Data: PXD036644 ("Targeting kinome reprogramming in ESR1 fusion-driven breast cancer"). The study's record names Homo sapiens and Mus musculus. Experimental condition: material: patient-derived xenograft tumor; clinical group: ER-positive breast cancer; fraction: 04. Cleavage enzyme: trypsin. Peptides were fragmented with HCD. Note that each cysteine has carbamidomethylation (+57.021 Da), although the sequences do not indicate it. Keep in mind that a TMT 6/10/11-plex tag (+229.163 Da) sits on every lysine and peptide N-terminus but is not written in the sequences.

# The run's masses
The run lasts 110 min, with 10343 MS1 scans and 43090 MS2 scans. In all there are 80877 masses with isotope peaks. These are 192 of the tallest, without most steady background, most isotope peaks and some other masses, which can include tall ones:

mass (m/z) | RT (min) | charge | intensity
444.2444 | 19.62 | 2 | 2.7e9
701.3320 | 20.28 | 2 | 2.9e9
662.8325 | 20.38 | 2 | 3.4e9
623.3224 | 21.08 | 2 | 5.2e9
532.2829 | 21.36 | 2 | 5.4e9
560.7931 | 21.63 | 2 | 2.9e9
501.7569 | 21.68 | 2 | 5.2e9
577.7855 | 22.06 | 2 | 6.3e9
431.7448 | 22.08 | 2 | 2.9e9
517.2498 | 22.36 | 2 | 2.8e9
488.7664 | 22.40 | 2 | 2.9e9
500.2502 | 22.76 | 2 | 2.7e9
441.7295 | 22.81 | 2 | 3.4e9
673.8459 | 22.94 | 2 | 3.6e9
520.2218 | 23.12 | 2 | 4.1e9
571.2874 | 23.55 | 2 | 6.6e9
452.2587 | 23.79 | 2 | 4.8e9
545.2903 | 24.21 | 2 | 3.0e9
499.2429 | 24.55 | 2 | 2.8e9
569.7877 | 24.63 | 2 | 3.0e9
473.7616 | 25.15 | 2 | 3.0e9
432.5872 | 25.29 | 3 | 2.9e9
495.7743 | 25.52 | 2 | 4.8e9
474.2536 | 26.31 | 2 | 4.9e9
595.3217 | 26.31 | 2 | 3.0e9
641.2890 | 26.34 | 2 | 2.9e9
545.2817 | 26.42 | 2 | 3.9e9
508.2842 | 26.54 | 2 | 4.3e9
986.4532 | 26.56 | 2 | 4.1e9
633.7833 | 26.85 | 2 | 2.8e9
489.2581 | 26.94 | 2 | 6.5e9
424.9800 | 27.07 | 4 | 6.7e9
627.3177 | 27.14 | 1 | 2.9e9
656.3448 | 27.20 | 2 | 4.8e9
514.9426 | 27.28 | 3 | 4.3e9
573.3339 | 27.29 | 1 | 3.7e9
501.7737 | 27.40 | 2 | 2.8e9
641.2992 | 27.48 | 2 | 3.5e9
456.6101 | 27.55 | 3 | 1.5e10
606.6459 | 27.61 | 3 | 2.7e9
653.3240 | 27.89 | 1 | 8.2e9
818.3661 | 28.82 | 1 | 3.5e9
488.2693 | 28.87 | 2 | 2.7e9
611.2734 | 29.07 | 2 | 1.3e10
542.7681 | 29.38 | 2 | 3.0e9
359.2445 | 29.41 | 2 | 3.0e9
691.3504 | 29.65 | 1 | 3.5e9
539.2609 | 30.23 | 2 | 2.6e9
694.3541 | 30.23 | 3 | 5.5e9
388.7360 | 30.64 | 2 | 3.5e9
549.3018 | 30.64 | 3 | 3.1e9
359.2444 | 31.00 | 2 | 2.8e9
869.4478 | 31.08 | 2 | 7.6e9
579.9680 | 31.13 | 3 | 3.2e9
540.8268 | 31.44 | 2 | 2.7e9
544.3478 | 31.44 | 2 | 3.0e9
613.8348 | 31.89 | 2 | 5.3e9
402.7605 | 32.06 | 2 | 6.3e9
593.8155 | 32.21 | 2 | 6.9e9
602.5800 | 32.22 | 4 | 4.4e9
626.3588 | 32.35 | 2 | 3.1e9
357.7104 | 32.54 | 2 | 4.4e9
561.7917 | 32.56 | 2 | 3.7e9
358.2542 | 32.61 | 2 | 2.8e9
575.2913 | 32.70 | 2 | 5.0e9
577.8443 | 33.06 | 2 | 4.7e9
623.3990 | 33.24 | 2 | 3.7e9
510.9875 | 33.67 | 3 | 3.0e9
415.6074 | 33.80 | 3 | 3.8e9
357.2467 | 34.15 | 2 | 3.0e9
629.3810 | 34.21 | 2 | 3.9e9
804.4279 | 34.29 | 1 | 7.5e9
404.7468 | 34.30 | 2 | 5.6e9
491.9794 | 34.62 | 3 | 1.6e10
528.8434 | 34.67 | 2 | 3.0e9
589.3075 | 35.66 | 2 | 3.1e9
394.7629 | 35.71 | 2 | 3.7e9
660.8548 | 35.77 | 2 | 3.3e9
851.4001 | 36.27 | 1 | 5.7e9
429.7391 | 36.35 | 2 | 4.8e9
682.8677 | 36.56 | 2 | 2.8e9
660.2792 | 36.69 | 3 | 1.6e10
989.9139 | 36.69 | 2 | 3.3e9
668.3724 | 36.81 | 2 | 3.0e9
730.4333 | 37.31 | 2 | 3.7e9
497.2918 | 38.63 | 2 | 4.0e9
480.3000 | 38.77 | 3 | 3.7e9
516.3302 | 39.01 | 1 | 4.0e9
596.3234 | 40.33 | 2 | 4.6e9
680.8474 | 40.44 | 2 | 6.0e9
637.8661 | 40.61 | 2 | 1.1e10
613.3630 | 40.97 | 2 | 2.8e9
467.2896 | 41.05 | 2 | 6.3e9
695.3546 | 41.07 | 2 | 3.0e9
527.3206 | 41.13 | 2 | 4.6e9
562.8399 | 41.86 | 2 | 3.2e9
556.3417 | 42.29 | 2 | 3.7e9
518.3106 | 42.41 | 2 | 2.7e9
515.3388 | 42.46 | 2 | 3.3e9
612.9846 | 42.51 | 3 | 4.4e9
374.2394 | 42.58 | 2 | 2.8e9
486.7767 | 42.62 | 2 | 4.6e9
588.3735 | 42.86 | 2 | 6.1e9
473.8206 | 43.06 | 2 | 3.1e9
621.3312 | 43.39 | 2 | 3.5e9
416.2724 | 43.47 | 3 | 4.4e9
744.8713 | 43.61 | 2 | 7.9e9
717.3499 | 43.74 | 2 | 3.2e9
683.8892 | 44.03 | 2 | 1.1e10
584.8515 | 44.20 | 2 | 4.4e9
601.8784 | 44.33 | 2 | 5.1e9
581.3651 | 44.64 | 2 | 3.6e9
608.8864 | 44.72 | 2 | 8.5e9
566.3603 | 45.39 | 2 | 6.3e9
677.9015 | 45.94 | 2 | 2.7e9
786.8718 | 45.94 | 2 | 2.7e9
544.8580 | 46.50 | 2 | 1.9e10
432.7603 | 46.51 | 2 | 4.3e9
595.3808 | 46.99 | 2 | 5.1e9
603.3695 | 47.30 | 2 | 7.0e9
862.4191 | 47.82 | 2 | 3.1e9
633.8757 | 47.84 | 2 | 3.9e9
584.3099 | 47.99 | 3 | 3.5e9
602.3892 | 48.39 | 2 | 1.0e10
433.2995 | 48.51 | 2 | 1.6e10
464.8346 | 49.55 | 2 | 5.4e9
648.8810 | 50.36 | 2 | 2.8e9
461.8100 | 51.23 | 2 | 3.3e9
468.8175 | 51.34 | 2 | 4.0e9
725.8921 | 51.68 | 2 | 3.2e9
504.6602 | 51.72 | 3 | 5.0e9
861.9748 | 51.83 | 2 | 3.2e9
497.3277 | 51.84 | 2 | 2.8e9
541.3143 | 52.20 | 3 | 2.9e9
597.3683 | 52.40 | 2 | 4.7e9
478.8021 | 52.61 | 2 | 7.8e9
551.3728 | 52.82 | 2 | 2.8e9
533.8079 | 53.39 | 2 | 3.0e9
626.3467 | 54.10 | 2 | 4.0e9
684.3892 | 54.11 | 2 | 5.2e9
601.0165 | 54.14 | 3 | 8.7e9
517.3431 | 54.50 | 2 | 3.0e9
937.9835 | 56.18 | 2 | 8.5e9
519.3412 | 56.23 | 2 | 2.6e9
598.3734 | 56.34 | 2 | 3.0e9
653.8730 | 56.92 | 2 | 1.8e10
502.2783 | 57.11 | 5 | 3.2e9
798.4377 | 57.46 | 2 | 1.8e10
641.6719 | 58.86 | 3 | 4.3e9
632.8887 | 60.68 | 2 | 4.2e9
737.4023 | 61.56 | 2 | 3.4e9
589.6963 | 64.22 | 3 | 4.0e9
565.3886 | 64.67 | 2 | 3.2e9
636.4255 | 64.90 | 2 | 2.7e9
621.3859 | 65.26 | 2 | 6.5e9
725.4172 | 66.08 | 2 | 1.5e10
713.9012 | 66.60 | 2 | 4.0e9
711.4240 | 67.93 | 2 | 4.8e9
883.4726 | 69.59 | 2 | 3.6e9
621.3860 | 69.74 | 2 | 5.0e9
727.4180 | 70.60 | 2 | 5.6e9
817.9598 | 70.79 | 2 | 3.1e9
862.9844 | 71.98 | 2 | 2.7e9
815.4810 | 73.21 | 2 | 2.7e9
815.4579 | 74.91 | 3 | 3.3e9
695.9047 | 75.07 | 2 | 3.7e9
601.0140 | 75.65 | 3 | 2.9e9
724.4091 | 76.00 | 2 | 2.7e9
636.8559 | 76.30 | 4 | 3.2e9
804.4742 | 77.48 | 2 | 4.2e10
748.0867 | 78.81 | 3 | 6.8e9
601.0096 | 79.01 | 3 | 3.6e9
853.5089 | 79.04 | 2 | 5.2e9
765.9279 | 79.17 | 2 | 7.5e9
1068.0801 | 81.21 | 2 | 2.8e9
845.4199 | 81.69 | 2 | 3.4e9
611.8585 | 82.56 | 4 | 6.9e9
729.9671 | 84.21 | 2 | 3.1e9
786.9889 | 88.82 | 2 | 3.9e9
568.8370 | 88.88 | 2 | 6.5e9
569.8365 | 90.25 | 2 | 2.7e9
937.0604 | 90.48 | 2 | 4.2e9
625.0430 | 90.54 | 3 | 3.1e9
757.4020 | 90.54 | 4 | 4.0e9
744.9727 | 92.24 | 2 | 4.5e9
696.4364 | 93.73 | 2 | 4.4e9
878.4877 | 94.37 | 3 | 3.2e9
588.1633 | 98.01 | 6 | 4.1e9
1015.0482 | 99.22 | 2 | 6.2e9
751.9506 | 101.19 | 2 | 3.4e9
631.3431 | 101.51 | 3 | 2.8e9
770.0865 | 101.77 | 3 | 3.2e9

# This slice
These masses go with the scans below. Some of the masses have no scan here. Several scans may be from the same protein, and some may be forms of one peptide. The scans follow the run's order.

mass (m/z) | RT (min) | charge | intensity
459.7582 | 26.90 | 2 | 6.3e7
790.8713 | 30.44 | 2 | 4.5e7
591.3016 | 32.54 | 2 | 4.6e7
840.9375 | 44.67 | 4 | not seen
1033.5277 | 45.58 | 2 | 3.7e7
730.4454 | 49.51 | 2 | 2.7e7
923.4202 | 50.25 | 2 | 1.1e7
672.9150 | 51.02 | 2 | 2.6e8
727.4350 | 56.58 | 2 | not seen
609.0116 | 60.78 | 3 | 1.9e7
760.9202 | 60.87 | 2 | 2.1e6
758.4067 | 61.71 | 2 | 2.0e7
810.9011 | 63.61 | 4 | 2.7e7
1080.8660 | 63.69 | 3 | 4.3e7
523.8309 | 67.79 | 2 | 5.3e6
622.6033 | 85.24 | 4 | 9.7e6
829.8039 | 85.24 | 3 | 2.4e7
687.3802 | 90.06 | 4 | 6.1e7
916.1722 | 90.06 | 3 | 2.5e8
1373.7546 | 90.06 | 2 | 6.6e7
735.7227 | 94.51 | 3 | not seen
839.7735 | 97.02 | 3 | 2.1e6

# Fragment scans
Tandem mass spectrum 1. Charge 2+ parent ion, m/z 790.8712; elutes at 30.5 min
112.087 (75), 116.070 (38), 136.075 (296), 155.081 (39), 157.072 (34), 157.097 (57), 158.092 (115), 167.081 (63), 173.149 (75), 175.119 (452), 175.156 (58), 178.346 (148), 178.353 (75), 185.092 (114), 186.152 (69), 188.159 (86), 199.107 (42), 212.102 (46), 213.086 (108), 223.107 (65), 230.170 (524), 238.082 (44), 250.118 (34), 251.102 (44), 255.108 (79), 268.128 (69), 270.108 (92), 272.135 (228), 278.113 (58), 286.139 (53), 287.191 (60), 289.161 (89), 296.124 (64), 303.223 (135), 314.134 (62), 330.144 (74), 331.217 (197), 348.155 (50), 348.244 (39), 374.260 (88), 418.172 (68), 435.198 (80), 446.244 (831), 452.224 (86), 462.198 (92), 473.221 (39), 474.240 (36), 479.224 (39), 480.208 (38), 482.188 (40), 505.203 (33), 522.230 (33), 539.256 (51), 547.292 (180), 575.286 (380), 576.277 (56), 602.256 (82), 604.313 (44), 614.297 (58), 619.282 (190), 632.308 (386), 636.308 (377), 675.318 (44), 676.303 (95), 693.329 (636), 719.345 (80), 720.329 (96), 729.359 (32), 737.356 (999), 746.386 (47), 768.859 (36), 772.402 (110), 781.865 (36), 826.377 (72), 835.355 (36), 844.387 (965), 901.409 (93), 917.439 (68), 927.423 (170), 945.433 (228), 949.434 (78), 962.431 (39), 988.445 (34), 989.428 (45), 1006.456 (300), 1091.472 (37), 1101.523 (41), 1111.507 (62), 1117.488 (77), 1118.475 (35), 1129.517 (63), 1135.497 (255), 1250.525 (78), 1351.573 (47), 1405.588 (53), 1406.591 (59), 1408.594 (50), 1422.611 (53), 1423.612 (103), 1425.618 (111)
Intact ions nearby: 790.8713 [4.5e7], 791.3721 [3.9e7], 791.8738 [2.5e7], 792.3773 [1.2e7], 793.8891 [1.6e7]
Proposed peptide: TDEGPDTPSYNR
Confidence: 99%
Protein: Centrosomal protein of 170 kDa (Cep170, Q6A065, Mus musculus)
Matched peaks: {"112.09": "immonium R-17", "136.08": "immonium Y", "155.08": "internal-GP", "157.10": "internal-PS-28", "158.09": "y1-17", "167.08": "internal-PS-18", "175.12": "y1", "185.09": "internal-PS", "199.11": "internal-TP", "213.09": "internal-PD", "223.11": "internal-SY-28", "230.17": "whole tag", "250.12": "internal-YN-28", "251.10": "internal-SY", "268.13": "internal-TPS-18", "270.11": "internal-GPD", "272.14": "y2-17", "278.11": "internal-YN", "286.14": "internal-TPS", "289.16": "y2", "296.12": "internal-PDT-18", "303.22": "a1", "314.13": "internal-PDT", "330.14": "internal-PSY-18", "331.22": "b1", "348.16": "internal-PSY", "435.20": "y3-17", "446.24": "b2", "452.22": "y3", "462.20": "internal-PSYN", "522.23": "y4-17", "539.26": "y4", "547.29": "a3", "575.29": "b3", "604.31": "a4", "614.30": "b4-18", "619.28": "y5-17", "632.31": "b4", "636.31": "y5", "719.35": "y6-18", "720.33": "y6-17", "729.36": "b5", "737.36": "y6", "781.87": "precursor-18^2", "826.38": "b6-18", "835.36": "y7-17", "844.39": "b6", "917.44": "a7", "927.42": "b7-18", "945.43": "b7", "949.43": "y8", "988.45": "y9-18", "989.43": "y9-17", "1006.46": "y9", "1101.52": "a9", "1111.51": "b9-18", "1117.49": "y10-18", "1118.48": "y10-17", "1129.52": "b9", "1135.50": "y10", "1250.53": "y11"}

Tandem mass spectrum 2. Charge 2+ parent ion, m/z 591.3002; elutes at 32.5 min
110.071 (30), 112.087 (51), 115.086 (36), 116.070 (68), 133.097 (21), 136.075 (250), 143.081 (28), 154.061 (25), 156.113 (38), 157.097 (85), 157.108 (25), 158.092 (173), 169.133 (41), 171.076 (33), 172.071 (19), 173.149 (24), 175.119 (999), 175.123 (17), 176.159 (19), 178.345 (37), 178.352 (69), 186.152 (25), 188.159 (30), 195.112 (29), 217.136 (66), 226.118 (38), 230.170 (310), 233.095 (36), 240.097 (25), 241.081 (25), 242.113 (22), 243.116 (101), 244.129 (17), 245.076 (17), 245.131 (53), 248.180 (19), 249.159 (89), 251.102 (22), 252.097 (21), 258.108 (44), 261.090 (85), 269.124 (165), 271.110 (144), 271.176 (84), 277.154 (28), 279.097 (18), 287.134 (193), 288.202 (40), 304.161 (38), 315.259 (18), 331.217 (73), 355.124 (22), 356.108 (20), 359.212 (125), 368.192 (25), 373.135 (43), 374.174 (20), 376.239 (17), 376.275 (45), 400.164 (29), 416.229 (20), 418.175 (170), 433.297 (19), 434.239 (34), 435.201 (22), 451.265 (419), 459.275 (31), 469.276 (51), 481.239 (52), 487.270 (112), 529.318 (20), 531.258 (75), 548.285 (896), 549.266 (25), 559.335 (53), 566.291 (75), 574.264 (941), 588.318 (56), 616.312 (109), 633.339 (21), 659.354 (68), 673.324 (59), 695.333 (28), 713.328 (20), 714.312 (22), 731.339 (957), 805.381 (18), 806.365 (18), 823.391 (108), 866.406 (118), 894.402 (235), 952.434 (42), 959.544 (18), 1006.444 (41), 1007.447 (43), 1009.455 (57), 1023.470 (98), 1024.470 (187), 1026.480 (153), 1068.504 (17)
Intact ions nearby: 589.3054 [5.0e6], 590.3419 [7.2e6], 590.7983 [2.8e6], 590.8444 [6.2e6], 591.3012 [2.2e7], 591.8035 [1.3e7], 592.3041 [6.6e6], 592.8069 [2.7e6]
Proposed peptide: EQEDYIR
Confidence: 99%
Protein: Centrosomal protein of 170 kDa (Cep170, Q6A065, Mus musculus) (or a close relative)
Matched peaks: {"112.09": "immonium R-17", "136.08": "immonium Y", "157.11": "y1-18", "158.09": "y1-17", "175.12": "y1", "230.17": "whole tag", "240.10": "internal-QE-18", "245.08": "internal-ED", "249.16": "internal-YI-28", "251.10": "internal-DY-28", "258.11": "internal-QE", "271.18": "y2-17", "277.15": "internal-YI", "279.10": "internal-DY", "288.20": "y2", "331.22": "a1", "355.12": "internal-QED-18", "359.21": "b1", "373.14": "internal-QED", "434.24": "y3-17", "451.27": "y3", "459.28": "a2", "487.27": "b2", "548.29": "y4-18", "549.27": "y4-17", "566.29": "y4", "588.32": "a3", "616.31": "b3", "695.33": "y5", "713.33": "b4-18", "714.31": "b4-17", "731.34": "b4", "805.38": "y6-18", "806.37": "y6-17", "823.39": "y6", "866.41": "a5", "894.40": "b5"}

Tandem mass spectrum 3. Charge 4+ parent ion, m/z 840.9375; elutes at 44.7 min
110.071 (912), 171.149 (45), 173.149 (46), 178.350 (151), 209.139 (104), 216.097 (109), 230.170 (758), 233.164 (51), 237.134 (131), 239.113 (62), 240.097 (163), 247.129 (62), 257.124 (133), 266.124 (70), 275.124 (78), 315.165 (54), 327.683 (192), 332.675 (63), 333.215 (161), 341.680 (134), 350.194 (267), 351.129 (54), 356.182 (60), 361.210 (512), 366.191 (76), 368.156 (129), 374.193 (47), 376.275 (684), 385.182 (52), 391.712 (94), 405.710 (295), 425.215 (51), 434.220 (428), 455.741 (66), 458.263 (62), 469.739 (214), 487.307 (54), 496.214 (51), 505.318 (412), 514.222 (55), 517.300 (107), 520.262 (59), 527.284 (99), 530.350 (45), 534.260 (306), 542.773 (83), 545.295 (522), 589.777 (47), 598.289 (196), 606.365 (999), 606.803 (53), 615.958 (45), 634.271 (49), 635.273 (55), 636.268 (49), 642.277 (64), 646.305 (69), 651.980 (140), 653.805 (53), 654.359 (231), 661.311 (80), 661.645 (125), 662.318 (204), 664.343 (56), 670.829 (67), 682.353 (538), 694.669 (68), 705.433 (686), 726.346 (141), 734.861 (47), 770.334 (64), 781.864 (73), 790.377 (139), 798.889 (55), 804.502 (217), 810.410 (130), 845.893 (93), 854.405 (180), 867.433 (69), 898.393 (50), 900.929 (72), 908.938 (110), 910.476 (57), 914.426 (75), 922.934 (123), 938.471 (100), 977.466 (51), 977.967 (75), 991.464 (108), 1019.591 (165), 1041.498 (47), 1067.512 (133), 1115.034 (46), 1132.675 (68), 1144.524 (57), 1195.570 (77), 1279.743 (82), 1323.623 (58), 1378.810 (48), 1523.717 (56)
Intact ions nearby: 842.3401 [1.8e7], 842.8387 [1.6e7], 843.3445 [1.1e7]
Proposed peptide: MPSHQGAEQQQQQHHVFISQVVTEK selected as M+1
Confidence: 99%
Protein: Protein transport protein Sec31A (SEC31A, O94979, Homo sapiens)
Matched peaks: {"110.07": "immonium H", "209.14": "internal-HV-28", "216.10": "internal-SQ", "230.17": "whole tag", "237.13": "internal-HV", "247.13": "internal-HH-28", "257.12": "internal-QQ", "266.12": "internal-HQ", "275.12": "internal-HH", "315.17": "internal-SQV", "332.68": "b4-18^2", "333.22": "a1", "341.68": "b4^2", "361.21": "b1", "374.19": "internal-HHV", "376.28": "y1", "385.18": "internal-QQQ", "405.71": "b5^2", "425.22": "b6-18^2", "434.22": "b6^2", "458.26": "b2", "469.74": "b7^2", "487.31": "y2-18", "505.32": "y2", "514.22": "internal-EQQQ", "517.30": "a3", "527.28": "b3-18", "534.26": "b8^2", "545.30": "b3", "589.78": "b9-17^2", "598.29": "b9^2", "606.37": "y3", "653.81": "b10-17^2", "654.36": "a4", "661.31": "b15^3", "661.65": "b15^3+i", "662.32": "b10^2", "664.34": "b4-18", "682.35": "b4", "705.43": "y4", "726.35": "b11^2", "781.86": "b12-17^2", "790.38": "b12^2", "804.50": "y5", "810.41": "b5", "845.89": "b13-17^2", "854.41": "b13^2", "867.43": "b6", "910.48": "a7", "914.43": "b14-17^2", "922.93": "b14^2", "938.47": "b7", "991.46": "b15^2", "1019.59": "y7", "1067.51": "b8", "1132.68": "y8", "1195.57": "b9", "1279.74": "y9", "1323.62": "b10", "1378.81": "y10"}

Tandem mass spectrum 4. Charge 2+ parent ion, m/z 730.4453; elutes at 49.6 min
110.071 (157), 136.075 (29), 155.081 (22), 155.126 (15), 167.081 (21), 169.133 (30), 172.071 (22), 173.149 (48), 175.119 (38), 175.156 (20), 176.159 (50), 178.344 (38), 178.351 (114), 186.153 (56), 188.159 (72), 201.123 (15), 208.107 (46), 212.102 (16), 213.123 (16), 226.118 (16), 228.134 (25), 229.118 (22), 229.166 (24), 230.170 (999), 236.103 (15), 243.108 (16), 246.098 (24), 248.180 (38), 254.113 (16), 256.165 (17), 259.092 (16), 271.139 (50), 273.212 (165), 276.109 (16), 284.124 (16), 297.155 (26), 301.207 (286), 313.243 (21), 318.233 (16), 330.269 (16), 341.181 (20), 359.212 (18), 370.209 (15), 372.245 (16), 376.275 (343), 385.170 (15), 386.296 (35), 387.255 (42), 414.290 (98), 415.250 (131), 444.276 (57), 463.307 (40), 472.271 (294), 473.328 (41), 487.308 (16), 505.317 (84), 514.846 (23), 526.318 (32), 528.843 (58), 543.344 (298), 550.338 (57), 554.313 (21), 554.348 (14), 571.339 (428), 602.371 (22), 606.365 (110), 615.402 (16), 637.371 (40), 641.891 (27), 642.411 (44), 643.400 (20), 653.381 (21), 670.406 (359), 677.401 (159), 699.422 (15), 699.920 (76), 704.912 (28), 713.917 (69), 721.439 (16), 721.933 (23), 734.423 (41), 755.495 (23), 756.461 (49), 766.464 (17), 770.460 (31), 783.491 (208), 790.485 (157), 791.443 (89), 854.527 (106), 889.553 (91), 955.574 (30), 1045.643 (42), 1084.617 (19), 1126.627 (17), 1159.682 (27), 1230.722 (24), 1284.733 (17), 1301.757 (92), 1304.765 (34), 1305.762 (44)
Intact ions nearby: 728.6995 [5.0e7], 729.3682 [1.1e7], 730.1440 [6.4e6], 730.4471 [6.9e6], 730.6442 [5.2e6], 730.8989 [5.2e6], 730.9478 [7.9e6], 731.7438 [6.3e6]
Proposed peptide: ANGVVLATEK
Confidence: 99%
Protein: Proteasome subunit alpha type-2 (PSMA2, P25787, Homo sapiens)
Matched peaks: {"172.07": "internal-NG", "230.17": "whole tag", "256.17": "internal-GVV", "271.14": "internal-NGV", "273.21": "a1", "301.21": "b1", "370.21": "internal-NGVV", "376.28": "y1", "387.26": "a2", "415.25": "b2", "444.28": "a3", "472.27": "b3", "487.31": "y2-18", "505.32": "y2", "543.34": "a4", "554.31": "b4-17", "571.34": "b4", "606.37": "y3", "642.41": "a5", "653.38": "b5-17", "670.41": "b5", "677.40": "y4", "721.44": "precursor-18^2", "721.93": "precursor-17^2", "755.50": "a6", "766.46": "b6-17", "783.49": "b6", "790.49": "y5", "854.53": "b7", "889.55": "y6", "955.57": "b8", "1045.64": "y8", "1084.62": "b9", "1159.68": "y9"}

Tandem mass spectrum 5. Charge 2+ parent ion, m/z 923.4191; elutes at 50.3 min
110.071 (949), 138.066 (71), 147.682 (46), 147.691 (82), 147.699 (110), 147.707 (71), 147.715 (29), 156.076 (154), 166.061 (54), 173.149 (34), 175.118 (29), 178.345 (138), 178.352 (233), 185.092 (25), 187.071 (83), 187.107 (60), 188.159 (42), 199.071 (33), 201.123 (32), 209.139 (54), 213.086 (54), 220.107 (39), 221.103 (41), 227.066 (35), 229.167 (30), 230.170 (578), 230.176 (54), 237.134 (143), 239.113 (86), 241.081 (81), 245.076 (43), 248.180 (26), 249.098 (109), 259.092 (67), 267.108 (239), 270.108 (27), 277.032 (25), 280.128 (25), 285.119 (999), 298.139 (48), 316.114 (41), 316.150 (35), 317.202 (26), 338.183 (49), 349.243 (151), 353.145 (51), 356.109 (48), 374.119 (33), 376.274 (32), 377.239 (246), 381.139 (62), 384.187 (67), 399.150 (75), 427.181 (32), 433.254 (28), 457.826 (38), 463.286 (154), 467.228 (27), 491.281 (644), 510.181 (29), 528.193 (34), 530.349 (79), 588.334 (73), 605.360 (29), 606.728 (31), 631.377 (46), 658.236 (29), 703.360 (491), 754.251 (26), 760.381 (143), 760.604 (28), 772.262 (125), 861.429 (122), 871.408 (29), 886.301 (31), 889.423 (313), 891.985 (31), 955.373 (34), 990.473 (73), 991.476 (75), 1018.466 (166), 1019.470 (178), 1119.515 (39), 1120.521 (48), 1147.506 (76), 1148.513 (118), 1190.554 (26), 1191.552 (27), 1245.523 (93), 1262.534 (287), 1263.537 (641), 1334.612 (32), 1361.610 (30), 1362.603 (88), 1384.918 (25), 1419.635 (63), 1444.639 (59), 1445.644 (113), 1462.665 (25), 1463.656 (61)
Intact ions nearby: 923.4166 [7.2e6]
Proposed peptide: FNPDGEEEDVTVHE
Confidence: 99%
Protein: Centrosomal protein of 170 kDa (Cep170, Q6A065, Mus musculus)
Matched peaks: {"110.07": "immonium H", "185.09": "internal-PD-28", "187.07": "internal-GE", "201.12": "internal-VT", "209.14": "internal-VH-28", "213.09": "internal-PD", "227.07": "internal-ED-18", "230.17": "whole tag", "237.13": "internal-VH", "241.08": "internal-EE-18", "245.08": "internal-ED", "259.09": "internal-EE", "267.11": "y2-18", "270.11": "internal-PDG", "285.12": "y2", "298.14": "internal-DVT-18", "316.11": "internal-GEE", "316.15": "internal-DVT", "338.18": "internal-TVH", "349.24": "a1", "356.11": "internal-EED-18", "374.12": "internal-EED", "377.24": "b1", "384.19": "y3", "399.15": "internal-PDGE", "463.29": "a2", "467.23": "y4-18", "491.28": "b2", "528.19": "internal-PDGEE", "588.33": "b3", "703.36": "b4", "760.38": "b5", "861.43": "a6", "871.41": "b6-18", "889.42": "b6", "990.47": "a7", "991.48": "a7+i", "1018.47": "b7", "1019.47": "b7+i", "1119.52": "a8", "1120.52": "a8+i", "1147.51": "b8", "1262.53": "b9", "1361.61": "b10", "1444.64": "b11-18"}

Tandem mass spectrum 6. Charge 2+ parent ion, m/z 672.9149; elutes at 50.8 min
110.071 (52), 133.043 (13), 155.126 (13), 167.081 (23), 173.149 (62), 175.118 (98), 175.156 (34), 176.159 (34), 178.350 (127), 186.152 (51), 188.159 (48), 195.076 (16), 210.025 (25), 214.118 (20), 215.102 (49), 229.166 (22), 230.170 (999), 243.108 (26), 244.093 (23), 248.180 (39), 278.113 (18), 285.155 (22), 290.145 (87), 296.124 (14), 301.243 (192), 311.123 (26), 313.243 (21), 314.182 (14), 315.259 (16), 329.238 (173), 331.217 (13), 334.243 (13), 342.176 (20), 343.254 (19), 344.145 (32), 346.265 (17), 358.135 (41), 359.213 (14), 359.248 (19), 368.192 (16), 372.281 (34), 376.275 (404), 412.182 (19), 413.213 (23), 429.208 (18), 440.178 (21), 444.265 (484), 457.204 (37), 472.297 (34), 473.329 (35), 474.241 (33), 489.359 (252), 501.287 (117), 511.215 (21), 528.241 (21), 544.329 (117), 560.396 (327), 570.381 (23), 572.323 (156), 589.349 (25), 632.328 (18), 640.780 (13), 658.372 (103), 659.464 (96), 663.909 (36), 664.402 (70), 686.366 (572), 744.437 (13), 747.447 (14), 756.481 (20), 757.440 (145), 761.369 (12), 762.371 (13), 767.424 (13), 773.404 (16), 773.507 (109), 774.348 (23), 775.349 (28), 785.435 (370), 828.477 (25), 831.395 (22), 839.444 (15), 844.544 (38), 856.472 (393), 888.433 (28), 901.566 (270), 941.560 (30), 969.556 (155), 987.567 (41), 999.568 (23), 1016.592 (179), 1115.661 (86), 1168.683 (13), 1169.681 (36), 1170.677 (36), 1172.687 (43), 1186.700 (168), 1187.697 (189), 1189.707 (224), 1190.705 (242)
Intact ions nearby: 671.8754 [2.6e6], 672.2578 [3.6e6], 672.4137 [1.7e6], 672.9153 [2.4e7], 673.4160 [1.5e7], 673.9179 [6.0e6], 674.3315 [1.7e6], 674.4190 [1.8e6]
Proposed peptide: VDGANVALK
Confidence: 99%
Protein: Protein transport protein Sec31A (SEC31A, O94979, Homo sapiens)
Matched peaks: {"214.12": "internal-NV", "230.17": "whole tag", "243.11": "internal-GAN", "244.09": "internal-DGA", "285.16": "internal-ANV", "301.24": "a1", "329.24": "b1", "342.18": "internal-GANV", "358.14": "internal-DGAN", "359.25": "y1-17", "376.28": "y1", "444.27": "b2", "489.36": "y2", "501.29": "b3", "544.33": "a4", "560.40": "y3", "572.32": "b4", "658.37": "a5", "659.46": "y4", "663.91": "precursor-18^2", "664.40": "precursor-17^2", "686.37": "b5", "756.48": "y5-17", "757.44": "a6", "767.42": "b6-18", "773.51": "y5", "785.44": "b6", "828.48": "a7", "839.44": "b7-17", "844.54": "y6", "856.47": "b7", "901.57": "y7", "941.56": "a8", "969.56": "b8", "999.57": "y8-17", "1016.59": "y8"}

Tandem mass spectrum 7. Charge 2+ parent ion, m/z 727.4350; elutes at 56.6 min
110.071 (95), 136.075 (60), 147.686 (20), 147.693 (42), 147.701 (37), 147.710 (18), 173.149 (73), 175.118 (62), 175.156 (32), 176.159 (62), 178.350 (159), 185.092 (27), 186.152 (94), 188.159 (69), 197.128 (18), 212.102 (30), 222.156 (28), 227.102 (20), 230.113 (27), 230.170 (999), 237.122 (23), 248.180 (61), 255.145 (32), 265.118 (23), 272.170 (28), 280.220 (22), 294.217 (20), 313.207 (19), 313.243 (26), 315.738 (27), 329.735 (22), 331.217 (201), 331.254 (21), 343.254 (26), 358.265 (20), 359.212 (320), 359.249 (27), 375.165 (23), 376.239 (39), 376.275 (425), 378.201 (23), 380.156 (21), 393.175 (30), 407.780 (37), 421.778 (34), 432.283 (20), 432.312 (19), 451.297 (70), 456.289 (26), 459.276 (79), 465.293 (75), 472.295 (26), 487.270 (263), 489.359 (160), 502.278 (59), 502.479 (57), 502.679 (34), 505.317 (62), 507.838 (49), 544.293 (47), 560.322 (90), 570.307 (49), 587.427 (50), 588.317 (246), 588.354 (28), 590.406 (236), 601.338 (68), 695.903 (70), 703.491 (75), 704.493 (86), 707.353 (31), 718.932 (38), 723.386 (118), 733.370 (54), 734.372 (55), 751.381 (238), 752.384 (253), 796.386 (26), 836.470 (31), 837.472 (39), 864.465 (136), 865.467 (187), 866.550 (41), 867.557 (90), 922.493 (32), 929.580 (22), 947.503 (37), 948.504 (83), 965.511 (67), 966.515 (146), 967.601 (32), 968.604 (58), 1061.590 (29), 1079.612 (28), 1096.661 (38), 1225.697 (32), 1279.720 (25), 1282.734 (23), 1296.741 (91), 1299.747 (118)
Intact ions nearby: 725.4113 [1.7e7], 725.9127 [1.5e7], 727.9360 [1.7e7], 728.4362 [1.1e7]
Proposed peptide: EQTYITLK
Confidence: 99%
Protein: Centrosomal protein of 170 kDa (Cep170, Q6A065, Mus musculus)
Matched peaks: {"136.08": "immonium Y", "230.17": "whole tag", "331.22": "a1", "358.27": "y1-18", "359.21": "b1", "359.25": "y1-17", "375.17": "internal-QTY-18", "376.28": "y1", "378.20": "internal-TYI", "393.18": "internal-QTY", "459.28": "a2", "487.27": "b2", "489.36": "y2", "560.32": "a3", "570.31": "b3-18", "588.32": "b3", "590.41": "y3", "703.49": "y4", "723.39": "a4", "733.37": "b4-18", "751.38": "b4", "836.47": "a5", "864.47": "b5", "866.55": "y5", "947.50": "b6-18", "965.51": "b6", "967.60": "y6"}

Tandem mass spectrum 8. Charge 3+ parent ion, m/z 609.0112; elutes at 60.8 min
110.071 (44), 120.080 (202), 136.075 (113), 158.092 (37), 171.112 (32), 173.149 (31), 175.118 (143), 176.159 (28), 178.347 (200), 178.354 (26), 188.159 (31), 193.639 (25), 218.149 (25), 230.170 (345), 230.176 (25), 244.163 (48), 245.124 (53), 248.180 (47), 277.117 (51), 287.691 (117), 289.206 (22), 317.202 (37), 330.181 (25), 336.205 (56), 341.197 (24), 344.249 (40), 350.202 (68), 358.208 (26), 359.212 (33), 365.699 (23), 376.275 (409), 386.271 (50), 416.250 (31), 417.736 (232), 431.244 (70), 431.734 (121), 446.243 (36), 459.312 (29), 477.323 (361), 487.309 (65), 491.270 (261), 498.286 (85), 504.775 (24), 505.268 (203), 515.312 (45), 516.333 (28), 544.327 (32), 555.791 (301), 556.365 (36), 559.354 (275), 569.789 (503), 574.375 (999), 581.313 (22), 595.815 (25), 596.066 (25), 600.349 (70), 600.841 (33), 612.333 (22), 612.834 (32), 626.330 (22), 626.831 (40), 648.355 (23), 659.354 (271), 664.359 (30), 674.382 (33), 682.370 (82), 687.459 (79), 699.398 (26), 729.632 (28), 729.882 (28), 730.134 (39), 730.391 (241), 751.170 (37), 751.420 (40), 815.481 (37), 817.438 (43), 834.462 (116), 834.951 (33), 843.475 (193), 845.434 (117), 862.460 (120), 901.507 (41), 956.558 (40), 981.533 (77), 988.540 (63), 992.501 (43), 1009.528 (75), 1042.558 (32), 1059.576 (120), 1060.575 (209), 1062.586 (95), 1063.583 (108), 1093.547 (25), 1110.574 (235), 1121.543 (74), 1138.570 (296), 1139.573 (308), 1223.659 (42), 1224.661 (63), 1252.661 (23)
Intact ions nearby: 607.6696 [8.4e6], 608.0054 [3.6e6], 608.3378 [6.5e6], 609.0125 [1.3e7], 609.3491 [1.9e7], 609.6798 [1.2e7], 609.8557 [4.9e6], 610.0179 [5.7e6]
Proposed peptide: REPSYFEIPTK
Confidence: 99%
Protein: Centrosomal protein of 170 kDa (Cep170, Q6A065, Mus musculus) (or a close relative)
Matched peaks: {"120.08": "immonium F", "136.08": "immonium Y", "193.64": "b1^2", "230.17": "whole tag", "277.12": "internal-FE", "287.69": "y3^2", "341.20": "b4-18^2", "350.20": "b4^2", "376.28": "y1", "386.27": "b1", "431.73": "b5^2", "459.31": "y2-18", "477.32": "y2", "498.29": "b2-17", "505.27": "b6^2", "515.31": "b2", "556.37": "y3-18", "569.79": "b7^2", "574.38": "y3", "626.33": "b8^2", "682.37": "b4-17", "687.46": "y4", "699.40": "b4", "834.46": "a5", "845.43": "b5-17", "862.46": "b5", "981.53": "a6", "992.50": "b6-17", "1009.53": "b6", "1110.57": "a7", "1121.54": "b7-17", "1138.57": "b7", "1139.57": "b7+i"}
Likely also present: SNIDALLSR [z=2] - y1 175.12, b2 431.24, b3 544.33, y5 559.35, b4 659.35, y6 674.38, b5 730.39, b6 843.48, y8 901.51, b7 956.56

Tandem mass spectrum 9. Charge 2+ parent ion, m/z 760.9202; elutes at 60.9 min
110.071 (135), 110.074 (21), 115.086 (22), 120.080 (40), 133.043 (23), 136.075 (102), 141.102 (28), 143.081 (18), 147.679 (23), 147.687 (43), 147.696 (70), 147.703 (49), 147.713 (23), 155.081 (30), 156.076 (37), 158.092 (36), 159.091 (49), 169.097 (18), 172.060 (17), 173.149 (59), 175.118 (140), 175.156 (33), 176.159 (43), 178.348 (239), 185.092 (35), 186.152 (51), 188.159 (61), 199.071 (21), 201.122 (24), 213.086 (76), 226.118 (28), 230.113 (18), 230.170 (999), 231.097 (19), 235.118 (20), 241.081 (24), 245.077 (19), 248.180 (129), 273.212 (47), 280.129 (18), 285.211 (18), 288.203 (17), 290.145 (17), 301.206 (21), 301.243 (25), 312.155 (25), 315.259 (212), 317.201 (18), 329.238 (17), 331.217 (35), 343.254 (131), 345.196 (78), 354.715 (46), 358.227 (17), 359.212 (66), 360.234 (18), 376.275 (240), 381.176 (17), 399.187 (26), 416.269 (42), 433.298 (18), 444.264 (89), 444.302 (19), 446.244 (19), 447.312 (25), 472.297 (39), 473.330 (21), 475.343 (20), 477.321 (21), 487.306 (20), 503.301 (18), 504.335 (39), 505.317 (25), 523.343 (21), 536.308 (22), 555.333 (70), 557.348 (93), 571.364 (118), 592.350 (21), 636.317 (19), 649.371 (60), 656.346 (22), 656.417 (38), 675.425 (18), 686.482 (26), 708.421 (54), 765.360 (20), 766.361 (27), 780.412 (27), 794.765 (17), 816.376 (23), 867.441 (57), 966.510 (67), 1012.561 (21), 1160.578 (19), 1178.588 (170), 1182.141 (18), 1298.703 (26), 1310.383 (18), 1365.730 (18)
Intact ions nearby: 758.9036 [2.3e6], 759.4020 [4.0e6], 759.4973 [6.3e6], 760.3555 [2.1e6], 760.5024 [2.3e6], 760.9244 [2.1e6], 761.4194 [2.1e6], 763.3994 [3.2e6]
Proposed peptide: IPDVSMGSEK
Confidence: 99%
Protein: Dual specificity testis-specific protein kinase 2 (TESK2, Q96S53, Homo sapiens)
Matched peaks: {"230.17": "whole tag", "312.16": "internal-PDV", "315.26": "a1", "343.25": "b1", "376.28": "y1", "399.19": "internal-PDVS", "487.31": "y2-18", "505.32": "y2", "555.33": "b3", "592.35": "y3", "649.37": "y4", "780.41": "y5", "867.44": "y6", "966.51": "y7", "1160.58": "y9-18", "1178.59": "y9"}

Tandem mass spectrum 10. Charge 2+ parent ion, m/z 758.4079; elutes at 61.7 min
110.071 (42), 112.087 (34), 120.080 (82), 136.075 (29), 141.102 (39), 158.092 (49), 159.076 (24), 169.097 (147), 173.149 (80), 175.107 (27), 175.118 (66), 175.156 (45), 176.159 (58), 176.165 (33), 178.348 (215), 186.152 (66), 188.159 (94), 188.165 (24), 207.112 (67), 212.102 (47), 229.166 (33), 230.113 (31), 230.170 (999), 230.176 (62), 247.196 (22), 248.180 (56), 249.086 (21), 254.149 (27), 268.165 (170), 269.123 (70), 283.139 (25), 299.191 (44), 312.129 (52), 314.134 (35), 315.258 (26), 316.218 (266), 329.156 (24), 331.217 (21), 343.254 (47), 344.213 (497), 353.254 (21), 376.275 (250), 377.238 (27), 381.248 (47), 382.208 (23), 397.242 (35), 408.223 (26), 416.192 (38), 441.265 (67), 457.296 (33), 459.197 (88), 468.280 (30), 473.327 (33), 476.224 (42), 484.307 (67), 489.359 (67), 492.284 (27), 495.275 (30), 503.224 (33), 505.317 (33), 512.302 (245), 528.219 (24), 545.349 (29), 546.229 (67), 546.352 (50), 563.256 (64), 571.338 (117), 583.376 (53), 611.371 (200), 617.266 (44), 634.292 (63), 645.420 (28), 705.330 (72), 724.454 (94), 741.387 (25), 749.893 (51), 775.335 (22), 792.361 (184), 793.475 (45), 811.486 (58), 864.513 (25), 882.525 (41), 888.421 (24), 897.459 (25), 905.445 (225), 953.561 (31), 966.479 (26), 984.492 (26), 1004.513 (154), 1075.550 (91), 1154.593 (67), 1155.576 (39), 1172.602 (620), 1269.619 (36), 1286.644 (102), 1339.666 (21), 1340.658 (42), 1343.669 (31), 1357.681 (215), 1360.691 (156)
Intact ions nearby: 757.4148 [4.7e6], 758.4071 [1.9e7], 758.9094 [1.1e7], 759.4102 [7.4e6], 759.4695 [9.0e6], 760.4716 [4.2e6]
Proposed peptide: NPAVLSAASFD(-18.01)GR
Confidence: 90%
Protein: Protein transport protein Sec31A (SEC31A, O94979, Homo sapiens)
Matched peaks: {"112.09": "immonium R-17", "120.08": "immonium F", "141.10": "internal-PA-28", "158.09": "y1-17", "159.08": "internal-SA", "169.10": "internal-PA", "175.12": "y1", "212.10": "internal-SAA-18", "230.11": "internal-SAA", "230.17": "whole tag", "268.17": "internal-PAV", "312.13": "y3-17", "316.22": "a1", "329.16": "y3", "344.21": "b1", "381.25": "internal-PAVL", "441.27": "b2", "459.20": "y4-17", "468.28": "internal-PAVLS", "476.22": "y4", "484.31": "a3", "495.28": "b3-17", "512.30": "b3", "546.23": "y5-17", "563.26": "y5", "583.38": "a4", "611.37": "b4", "617.27": "y6-17", "634.29": "y6", "705.33": "y7", "724.45": "b5", "749.89": "precursor-17^2", "775.34": "y8-17", "792.36": "y8", "793.48": "b6-18", "811.49": "b6", "864.51": "b7-18", "882.53": "b7", "888.42": "y9-17", "905.45": "y9", "953.56": "b8", "1004.51": "y10", "1075.55": "y11", "1154.59": "y12-18", "1155.58": "y12-17", "1172.60": "y12"}

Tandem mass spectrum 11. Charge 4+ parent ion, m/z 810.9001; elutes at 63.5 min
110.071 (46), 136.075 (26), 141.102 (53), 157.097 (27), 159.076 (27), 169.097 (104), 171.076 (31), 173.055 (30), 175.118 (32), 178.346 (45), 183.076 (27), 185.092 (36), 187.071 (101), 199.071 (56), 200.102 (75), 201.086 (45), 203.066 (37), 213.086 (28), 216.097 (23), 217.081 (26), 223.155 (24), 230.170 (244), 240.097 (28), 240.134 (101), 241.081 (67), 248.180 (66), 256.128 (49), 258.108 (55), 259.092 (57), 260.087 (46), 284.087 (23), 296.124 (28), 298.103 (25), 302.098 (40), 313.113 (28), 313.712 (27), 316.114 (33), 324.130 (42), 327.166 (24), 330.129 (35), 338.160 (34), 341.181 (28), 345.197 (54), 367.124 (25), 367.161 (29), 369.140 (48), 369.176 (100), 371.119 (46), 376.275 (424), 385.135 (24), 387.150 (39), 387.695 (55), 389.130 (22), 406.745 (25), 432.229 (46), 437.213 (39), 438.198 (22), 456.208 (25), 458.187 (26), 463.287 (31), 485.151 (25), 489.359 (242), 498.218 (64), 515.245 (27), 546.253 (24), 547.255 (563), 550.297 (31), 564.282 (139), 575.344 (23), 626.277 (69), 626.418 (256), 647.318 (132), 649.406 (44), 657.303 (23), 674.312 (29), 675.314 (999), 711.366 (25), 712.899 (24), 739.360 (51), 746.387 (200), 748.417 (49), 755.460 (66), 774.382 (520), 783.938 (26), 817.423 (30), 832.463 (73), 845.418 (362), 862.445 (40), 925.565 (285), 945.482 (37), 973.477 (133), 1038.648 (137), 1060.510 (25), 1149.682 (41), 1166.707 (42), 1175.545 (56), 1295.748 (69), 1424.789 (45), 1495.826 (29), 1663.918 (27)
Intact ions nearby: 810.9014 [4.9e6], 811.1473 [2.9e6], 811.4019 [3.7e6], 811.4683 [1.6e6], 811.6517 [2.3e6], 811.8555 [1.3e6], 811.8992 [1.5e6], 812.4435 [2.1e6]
Proposed peptide: DSDQVAQSDGEESPAAEEQLLGEHIK
Confidence: 99%
Protein: Protein transport protein Sec31A (SEC31A, O94979, Homo sapiens)
Matched peaks: {"110.07": "immonium H", "141.10": "internal-PA-28", "157.10": "internal-SP-28", "159.08": "internal-GE-28", "169.10": "internal-PA", "173.06": "internal-DG", "183.08": "internal-AE-18", "185.09": "internal-SP", "187.07": "internal-GE", "199.07": "internal-ES-18", "200.10": "internal-AQ", "201.09": "internal-AE", "203.07": "internal-SD", "216.10": "internal-QS", "217.08": "internal-ES", "230.17": "whole tag", "240.10": "internal-EQ-18", "240.13": "internal-PAA", "241.08": "internal-EE-18", "256.13": "internal-SPA", "258.11": "internal-EQ", "259.09": "internal-EE", "260.09": "internal-SDG", "284.09": "internal-DGE-18", "298.10": "internal-GEE-18", "302.10": "internal-DGE", "313.71": "y3^2", "316.11": "internal-GEE", "324.13": "internal-GEH", "327.17": "internal-SPAA", "330.13": "internal-AEE", "345.20": "b1", "369.14": "internal-EEQ-18", "369.18": "internal-PAAE", "376.28": "y1", "387.15": "internal-EEQ", "389.13": "internal-SDGE", "406.75": "y5^2", "432.23": "b2", "437.21": "internal-LGEH", "458.19": "internal-AEEQ", "463.29": "y6^2", "489.36": "y2", "498.22": "internal-PAAEE", "547.26": "b3", "575.34": "y8-17^2", "626.28": "internal-PAAEEQ", "626.42": "y3", "647.32": "a4", "657.30": "b4-18", "675.31": "b4", "712.90": "y10^2", "746.39": "a5", "748.42": "y11^2", "755.46": "y4", "774.38": "b5", "783.94": "y12^2", "817.42": "a6", "832.46": "y13^2", "845.42": "b6", "925.57": "y6", "945.48": "a7", "973.48": "b7", "1038.65": "y7", "1060.51": "b8", "1149.68": "y8-17", "1166.71": "y8", "1175.55": "b9", "1295.75": "y9", "1424.79": "y10", "1495.83": "y11", "1663.92": "y13"}

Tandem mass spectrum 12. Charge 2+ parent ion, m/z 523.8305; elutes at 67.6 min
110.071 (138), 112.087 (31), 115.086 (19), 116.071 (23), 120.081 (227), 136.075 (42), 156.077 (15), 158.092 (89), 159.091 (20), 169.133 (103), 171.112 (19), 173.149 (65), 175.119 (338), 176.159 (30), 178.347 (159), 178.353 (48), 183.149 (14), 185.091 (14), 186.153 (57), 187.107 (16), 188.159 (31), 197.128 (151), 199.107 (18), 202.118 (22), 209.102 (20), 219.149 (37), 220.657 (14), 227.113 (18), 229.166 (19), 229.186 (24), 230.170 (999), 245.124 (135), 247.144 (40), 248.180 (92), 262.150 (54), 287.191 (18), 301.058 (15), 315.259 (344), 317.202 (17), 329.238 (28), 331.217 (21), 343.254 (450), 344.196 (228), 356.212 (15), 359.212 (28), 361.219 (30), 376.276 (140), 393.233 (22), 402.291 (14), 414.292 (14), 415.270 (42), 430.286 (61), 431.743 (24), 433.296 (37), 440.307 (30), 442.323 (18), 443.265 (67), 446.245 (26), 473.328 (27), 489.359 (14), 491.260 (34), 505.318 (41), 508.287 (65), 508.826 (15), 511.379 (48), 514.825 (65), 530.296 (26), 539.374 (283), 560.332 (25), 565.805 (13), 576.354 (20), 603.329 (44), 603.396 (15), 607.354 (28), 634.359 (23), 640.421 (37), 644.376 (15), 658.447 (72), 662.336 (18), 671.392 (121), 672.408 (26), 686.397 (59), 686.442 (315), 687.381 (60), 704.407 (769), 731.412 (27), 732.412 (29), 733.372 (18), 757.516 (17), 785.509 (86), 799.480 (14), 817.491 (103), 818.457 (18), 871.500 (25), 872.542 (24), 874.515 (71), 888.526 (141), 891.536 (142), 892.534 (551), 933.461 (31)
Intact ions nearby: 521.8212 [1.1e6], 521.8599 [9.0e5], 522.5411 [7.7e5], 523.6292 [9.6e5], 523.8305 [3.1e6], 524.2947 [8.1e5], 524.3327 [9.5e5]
Proposed peptide: LPVFVSR
Confidence: 99%
Protein: Ester hydrolase C11orf54 (C11orf54, Q9H0W9, Homo sapiens)
Matched peaks: {"112.09": "immonium R-17", "120.08": "immonium F", "158.09": "y1-17", "169.13": "internal-PV-28", "175.12": "y1", "187.11": "internal-VS", "197.13": "internal-PV", "219.15": "internal-VF-28", "230.17": "whole tag", "245.12": "y2-17", "247.14": "internal-VF", "262.15": "y2", "315.26": "a1", "343.25": "b1", "344.20": "y3-17", "361.22": "y3", "440.31": "b2", "443.27": "internal-PVFV", "491.26": "y4-17", "508.29": "y4", "511.38": "a3", "514.83": "precursor-18^2", "530.30": "internal-PVFVS", "539.37": "b3", "607.35": "y5", "658.45": "a4", "686.40": "y6-18", "686.44": "b4", "687.38": "y6-17", "704.41": "y6", "757.52": "a5", "785.51": "b5", "872.54": "b6"}

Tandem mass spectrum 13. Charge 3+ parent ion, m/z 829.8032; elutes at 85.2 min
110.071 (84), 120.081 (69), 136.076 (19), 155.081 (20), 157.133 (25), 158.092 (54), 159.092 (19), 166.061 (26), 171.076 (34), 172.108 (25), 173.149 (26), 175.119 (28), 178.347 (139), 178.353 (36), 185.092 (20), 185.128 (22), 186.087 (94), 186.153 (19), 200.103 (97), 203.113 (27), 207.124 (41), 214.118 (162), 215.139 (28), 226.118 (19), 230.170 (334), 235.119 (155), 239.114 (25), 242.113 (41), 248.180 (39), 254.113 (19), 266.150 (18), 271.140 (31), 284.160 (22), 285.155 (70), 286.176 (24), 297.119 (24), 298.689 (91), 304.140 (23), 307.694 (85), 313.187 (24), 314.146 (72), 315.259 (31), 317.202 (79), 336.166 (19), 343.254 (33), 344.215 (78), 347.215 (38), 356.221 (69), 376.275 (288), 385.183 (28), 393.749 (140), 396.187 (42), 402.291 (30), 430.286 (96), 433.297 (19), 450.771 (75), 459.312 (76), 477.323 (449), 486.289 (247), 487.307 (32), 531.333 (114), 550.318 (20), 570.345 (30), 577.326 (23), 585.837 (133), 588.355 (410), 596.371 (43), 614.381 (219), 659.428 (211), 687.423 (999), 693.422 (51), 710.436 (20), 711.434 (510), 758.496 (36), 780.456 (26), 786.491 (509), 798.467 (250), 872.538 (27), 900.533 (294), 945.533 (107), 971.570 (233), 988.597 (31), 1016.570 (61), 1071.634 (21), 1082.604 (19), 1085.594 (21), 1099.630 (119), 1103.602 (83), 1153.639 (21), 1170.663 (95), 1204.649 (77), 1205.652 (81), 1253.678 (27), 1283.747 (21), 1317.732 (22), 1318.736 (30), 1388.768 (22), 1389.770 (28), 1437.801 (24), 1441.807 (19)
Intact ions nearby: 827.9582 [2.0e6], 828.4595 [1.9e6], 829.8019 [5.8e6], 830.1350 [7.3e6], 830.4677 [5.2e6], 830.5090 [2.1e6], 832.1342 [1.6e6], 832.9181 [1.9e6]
Proposed peptide: SLTGVVNAQALTSAFSPHTK
Confidence: 99%
Protein: D-3-phosphoglycerate dehydrogenase (PHGDH, O43175, Homo sapiens)
Matched peaks: {"110.07": "immonium H", "120.08": "immonium F", "157.13": "internal-AL-28", "158.09": "internal-NA-28", "172.11": "internal-AQ-28", "185.09": "internal-SP", "185.13": "internal-AL", "186.09": "internal-NA", "200.10": "internal-AQ", "207.12": "internal-PH-28", "214.12": "internal-VN", "215.14": "internal-LT", "230.17": "whole tag", "235.12": "internal-PH", "239.11": "internal-HT", "271.14": "internal-AQA", "285.16": "internal-VNA", "286.18": "internal-ALT", "298.69": "y3-18^2", "307.69": "y3^2", "313.19": "internal-VVN", "314.15": "internal-NAQ", "317.20": "b1", "336.17": "internal-PHT", "347.22": "y4-18^2", "356.22": "y4^2", "376.28": "y1", "385.18": "internal-NAQA", "402.29": "a2", "430.29": "b2", "459.31": "y2-18", "477.32": "y2", "531.33": "b3", "570.35": "b4-18", "588.36": "b4", "596.37": "y3-18", "614.38": "y3", "659.43": "a5", "687.42": "b5", "693.42": "y4-18", "711.43": "y4", "758.50": "a6", "780.46": "y5-18", "786.49": "b6", "798.47": "y5", "872.54": "a7", "900.53": "b7", "945.53": "y6", "971.57": "b8", "1016.57": "y7", "1071.63": "a9", "1082.60": "b9-17", "1085.59": "y8-18", "1099.63": "b9", "1103.60": "y8", "1153.64": "b10-17", "1170.66": "b10", "1204.65": "y9", "1205.65": "y9+i", "1283.75": "b11", "1317.73": "y10", "1318.74": "y10+i", "1388.77": "y11", "1389.77": "y11+i"}

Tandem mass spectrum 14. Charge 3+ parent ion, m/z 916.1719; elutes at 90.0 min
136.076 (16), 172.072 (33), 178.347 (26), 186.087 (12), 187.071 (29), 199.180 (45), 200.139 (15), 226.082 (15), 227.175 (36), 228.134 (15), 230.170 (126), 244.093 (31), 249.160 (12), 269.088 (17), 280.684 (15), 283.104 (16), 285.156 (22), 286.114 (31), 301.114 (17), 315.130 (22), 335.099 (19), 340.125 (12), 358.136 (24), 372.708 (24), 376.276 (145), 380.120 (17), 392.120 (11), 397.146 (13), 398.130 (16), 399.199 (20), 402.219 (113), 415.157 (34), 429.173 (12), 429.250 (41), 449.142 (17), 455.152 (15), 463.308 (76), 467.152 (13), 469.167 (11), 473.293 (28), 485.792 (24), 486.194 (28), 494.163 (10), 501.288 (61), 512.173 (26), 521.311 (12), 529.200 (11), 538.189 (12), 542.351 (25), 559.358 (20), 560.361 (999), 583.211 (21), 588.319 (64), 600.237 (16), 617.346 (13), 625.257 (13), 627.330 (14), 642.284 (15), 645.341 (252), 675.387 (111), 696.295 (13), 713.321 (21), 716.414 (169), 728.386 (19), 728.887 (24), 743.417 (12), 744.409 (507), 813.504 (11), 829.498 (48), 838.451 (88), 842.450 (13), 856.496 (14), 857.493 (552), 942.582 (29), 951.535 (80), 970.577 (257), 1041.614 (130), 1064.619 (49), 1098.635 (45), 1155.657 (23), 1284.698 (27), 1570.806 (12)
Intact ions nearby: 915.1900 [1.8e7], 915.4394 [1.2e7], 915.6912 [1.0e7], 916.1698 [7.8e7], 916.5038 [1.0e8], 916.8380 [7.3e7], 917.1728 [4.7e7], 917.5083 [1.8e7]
Proposed peptide: GDVSGVLIAGGENGNIILYDPSK
Confidence: 99%
Protein: Protein transport protein Sec31A (SEC31A, O94979, Homo sapiens)
Matched peaks: {"136.08": "immonium Y", "172.07": "internal-NG", "186.09": "internal-AGG", "187.07": "internal-GE", "199.18": "internal-LI-28", "200.14": "internal-NI-28", "226.08": "internal-EN-18", "227.18": "internal-LI", "228.13": "internal-NI", "230.17": "whole tag", "244.09": "internal-EN", "280.68": "y3^2", "283.10": "internal-GEN-18", "285.16": "internal-GNI", "286.11": "internal-NGN", "301.11": "internal-GEN", "315.13": "internal-AGGE", "358.14": "internal-GGEN", "376.28": "y1", "399.20": "internal-NGNI", "402.22": "b2", "415.16": "internal-ENGN", "463.31": "y2", "473.29": "a3", "501.29": "b3", "542.35": "y3-18", "560.36": "y3", "588.32": "b4", "617.35": "a5", "627.33": "b5-18", "645.34": "b5", "675.39": "y4", "716.41": "a6", "744.41": "b6", "829.50": "a7", "838.45": "y5", "857.49": "b7", "942.58": "a8", "951.54": "y6", "970.58": "b8", "1041.61": "b9", "1064.62": "y7", "1098.64": "b10", "1155.66": "b11", "1284.70": "b12"}

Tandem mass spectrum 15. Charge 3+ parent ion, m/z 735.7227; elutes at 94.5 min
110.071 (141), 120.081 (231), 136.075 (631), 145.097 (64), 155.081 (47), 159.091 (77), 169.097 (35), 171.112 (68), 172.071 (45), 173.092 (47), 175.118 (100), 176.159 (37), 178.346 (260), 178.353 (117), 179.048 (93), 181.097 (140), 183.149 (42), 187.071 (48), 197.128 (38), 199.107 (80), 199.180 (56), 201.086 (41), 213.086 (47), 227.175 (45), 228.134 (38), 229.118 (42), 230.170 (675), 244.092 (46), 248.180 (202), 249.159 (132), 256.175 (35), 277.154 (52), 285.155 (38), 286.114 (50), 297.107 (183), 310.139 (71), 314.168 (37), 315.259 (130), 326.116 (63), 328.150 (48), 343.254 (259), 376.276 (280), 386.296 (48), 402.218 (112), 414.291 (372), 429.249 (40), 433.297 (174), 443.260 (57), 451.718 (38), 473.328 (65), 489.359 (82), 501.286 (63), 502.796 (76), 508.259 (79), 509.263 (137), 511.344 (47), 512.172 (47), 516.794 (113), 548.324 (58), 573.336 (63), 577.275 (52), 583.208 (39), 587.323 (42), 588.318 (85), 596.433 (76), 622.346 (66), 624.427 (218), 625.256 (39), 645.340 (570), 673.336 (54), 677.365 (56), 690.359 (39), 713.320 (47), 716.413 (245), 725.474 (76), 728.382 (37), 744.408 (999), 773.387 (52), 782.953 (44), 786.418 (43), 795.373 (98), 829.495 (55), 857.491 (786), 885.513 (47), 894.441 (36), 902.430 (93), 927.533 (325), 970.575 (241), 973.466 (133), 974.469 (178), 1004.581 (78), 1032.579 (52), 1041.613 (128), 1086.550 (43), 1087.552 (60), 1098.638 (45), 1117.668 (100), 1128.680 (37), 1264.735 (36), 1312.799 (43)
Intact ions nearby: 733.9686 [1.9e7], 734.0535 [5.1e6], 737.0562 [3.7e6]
Against scan 14, this peptide measures about 541.35 Da lighter. Recurring here: scan 14's b3, b4, b5, b6, b7, b8, b9 and b10. Moved by the same mass: scan 14's y5 to 297.11 (y2 here).
Proposed peptide: GDVSGVLIAGGENGNIILYD
Confidence: 99%
Protein: Protein transport protein Sec31A (SEC31A, O94979, Homo sapiens)
Matched peaks: {"136.08": "immonium Y", "230.17": "whole tag", "244.09": "internal-GGE", "285.16": "internal-GNI", "286.11": "internal-NGN", "297.11": "y2", "402.22": "b2", "501.29": "b3", "588.32": "b4", "645.34": "b5", "716.41": "a6", "744.41": "b6", "829.50": "a7", "857.49": "b7", "970.58": "b8", "1041.61": "b9", "1098.64": "b10"}

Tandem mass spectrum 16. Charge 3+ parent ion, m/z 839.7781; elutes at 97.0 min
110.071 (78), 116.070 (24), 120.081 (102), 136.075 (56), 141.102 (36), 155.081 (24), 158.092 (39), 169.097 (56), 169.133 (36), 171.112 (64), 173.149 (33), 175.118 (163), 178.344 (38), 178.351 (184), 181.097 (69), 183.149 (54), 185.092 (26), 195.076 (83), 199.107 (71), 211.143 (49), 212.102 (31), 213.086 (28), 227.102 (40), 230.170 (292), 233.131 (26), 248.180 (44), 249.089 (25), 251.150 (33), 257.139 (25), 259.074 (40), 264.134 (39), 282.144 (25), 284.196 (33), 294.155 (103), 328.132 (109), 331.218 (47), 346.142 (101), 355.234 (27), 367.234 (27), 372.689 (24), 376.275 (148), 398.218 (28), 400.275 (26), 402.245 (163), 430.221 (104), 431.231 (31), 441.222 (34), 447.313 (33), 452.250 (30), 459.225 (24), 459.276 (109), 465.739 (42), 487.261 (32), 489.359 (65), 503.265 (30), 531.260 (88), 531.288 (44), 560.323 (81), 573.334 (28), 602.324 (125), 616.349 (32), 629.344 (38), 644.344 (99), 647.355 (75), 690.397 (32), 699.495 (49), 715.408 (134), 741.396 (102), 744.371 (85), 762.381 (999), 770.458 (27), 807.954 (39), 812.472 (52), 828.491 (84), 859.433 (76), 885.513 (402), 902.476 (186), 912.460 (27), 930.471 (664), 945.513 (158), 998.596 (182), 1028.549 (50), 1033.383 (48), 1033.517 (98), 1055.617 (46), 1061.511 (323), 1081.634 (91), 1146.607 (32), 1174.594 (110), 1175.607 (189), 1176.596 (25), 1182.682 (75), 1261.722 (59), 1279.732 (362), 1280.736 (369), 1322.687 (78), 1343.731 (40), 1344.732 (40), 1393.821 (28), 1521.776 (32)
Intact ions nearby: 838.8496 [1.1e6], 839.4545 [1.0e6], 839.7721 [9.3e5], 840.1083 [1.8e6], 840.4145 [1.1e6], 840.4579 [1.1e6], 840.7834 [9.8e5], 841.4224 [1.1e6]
Proposed peptide: TQTSDPAMLPTM(+15.99)IGLLAEAGVR
Confidence: 99%
Protein: D-3-phosphoglycerate dehydrogenase (PHGDH, O43175, Homo sapiens)
Matched peaks: {"141.10": "internal-PA-28", "158.09": "y1-17", "169.10": "internal-PA", "171.11": "internal-IG", "175.12": "y1", "181.10": "internal-PT-18", "183.15": "internal-LP-28", "185.09": "internal-DP-28", "199.11": "internal-PT", "211.14": "internal-LP", "213.09": "internal-DP", "230.17": "whole tag", "249.09": "internal-TM(+15.99)", "257.14": "y5-18^2", "284.20": "internal-IGL", "328.13": "internal-PTM(+15.99)-18", "331.22": "b1", "346.14": "internal-PTM(+15.99)", "355.23": "internal-GLLA", "402.25": "y4", "431.23": "internal-M(+15.99)IGL", "459.23": "internal-LPTM(+15.99)", "459.28": "b2", "531.29": "y5", "560.32": "b3", "602.32": "y6", "629.34": "b4-18", "647.36": "b4", "715.41": "y7", "744.37": "b5-18", "762.38": "b5", "828.49": "y8", "859.43": "b6", "885.51": "y9", "902.48": "a7", "912.46": "b7-18", "930.47": "b7", "998.60": "y10", "1033.52": "a8", "1061.51": "b8", "1081.63": "y11-64", "1146.61": "a9", "1174.59": "b9", "1182.68": "y12-64", "1279.73": "y13-64", "1280.74": "y13-64+i", "1343.73": "y13", "1344.73": "y13+i"}

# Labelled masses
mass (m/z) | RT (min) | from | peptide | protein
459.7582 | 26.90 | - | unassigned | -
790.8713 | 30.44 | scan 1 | TDEGPDTPSYNR | Cep170
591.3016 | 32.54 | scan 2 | EQEDYIR | Cep170 (or a close relative)
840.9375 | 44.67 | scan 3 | MPSHQGAEQQQQQHHVFISQVVTEK selected as M+1 | SEC31A
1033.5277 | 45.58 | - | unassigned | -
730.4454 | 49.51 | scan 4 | ANGVVLATEK | PSMA2
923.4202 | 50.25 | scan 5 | FNPDGEEEDVTVHE | Cep170
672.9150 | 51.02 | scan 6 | VDGANVALK | SEC31A
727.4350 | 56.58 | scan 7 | EQTYITLK | Cep170
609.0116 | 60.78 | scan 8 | REPSYFEIPTK | Cep170 (or a close relative)
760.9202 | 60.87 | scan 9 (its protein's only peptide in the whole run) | IPDVSMGSEK | TESK2 (rests on one peptide)
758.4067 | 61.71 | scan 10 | NPAVLSAASFD(-18.01)GR | SEC31A
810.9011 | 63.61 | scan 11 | DSDQVAQSDGEESPAAEEQLLGEHIK | SEC31A
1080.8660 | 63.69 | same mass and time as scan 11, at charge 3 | DSDQVAQSDGEESPAAEEQLLGEHIK | SEC31A
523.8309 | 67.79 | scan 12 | LPVFVSR | C11orf54
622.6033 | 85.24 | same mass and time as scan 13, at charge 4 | SLTGVVNAQALTSAFSPHTK | PHGDH
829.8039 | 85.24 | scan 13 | SLTGVVNAQALTSAFSPHTK | PHGDH
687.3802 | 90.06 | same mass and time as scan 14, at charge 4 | GDVSGVLIAGGENGNIILYDPSK | SEC31A
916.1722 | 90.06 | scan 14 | GDVSGVLIAGGENGNIILYDPSK | SEC31A
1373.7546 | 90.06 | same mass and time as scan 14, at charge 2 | GDVSGVLIAGGENGNIILYDPSK | SEC31A
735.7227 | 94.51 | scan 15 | GDVSGVLIAGGENGNIILYD | SEC31A
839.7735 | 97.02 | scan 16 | TQTSDPAMLPTM(+15.99)IGLLAEAGVR | PHGDH

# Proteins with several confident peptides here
- Scans 1, 2, 5, 7 and 8: 5 peptides of Centrosomal protein of 170 kDa (Cep170, Q6A065, Mus musculus). These scans cover residues 75-82, 235-245, 906-917, 1277-1283 and 1575-1588 of its 1588 residues. 2 of the peptides could also come from a close relative.
- Scans 3, 6, 10, 11, 14 and 15: 6 peptides of Protein transport protein Sec31A (SEC31A, O94979, Homo sapiens). These scans cover residues 83-105, 315-327, 412-436 and 511-545 of its 1220 residues.
- Scans 13 and 16: 2 peptides of D-3-phosphoglycerate dehydrogenase (PHGDH, O43175, Homo sapiens). These scans cover residues 311-330 and 470-491 of its 533 residues.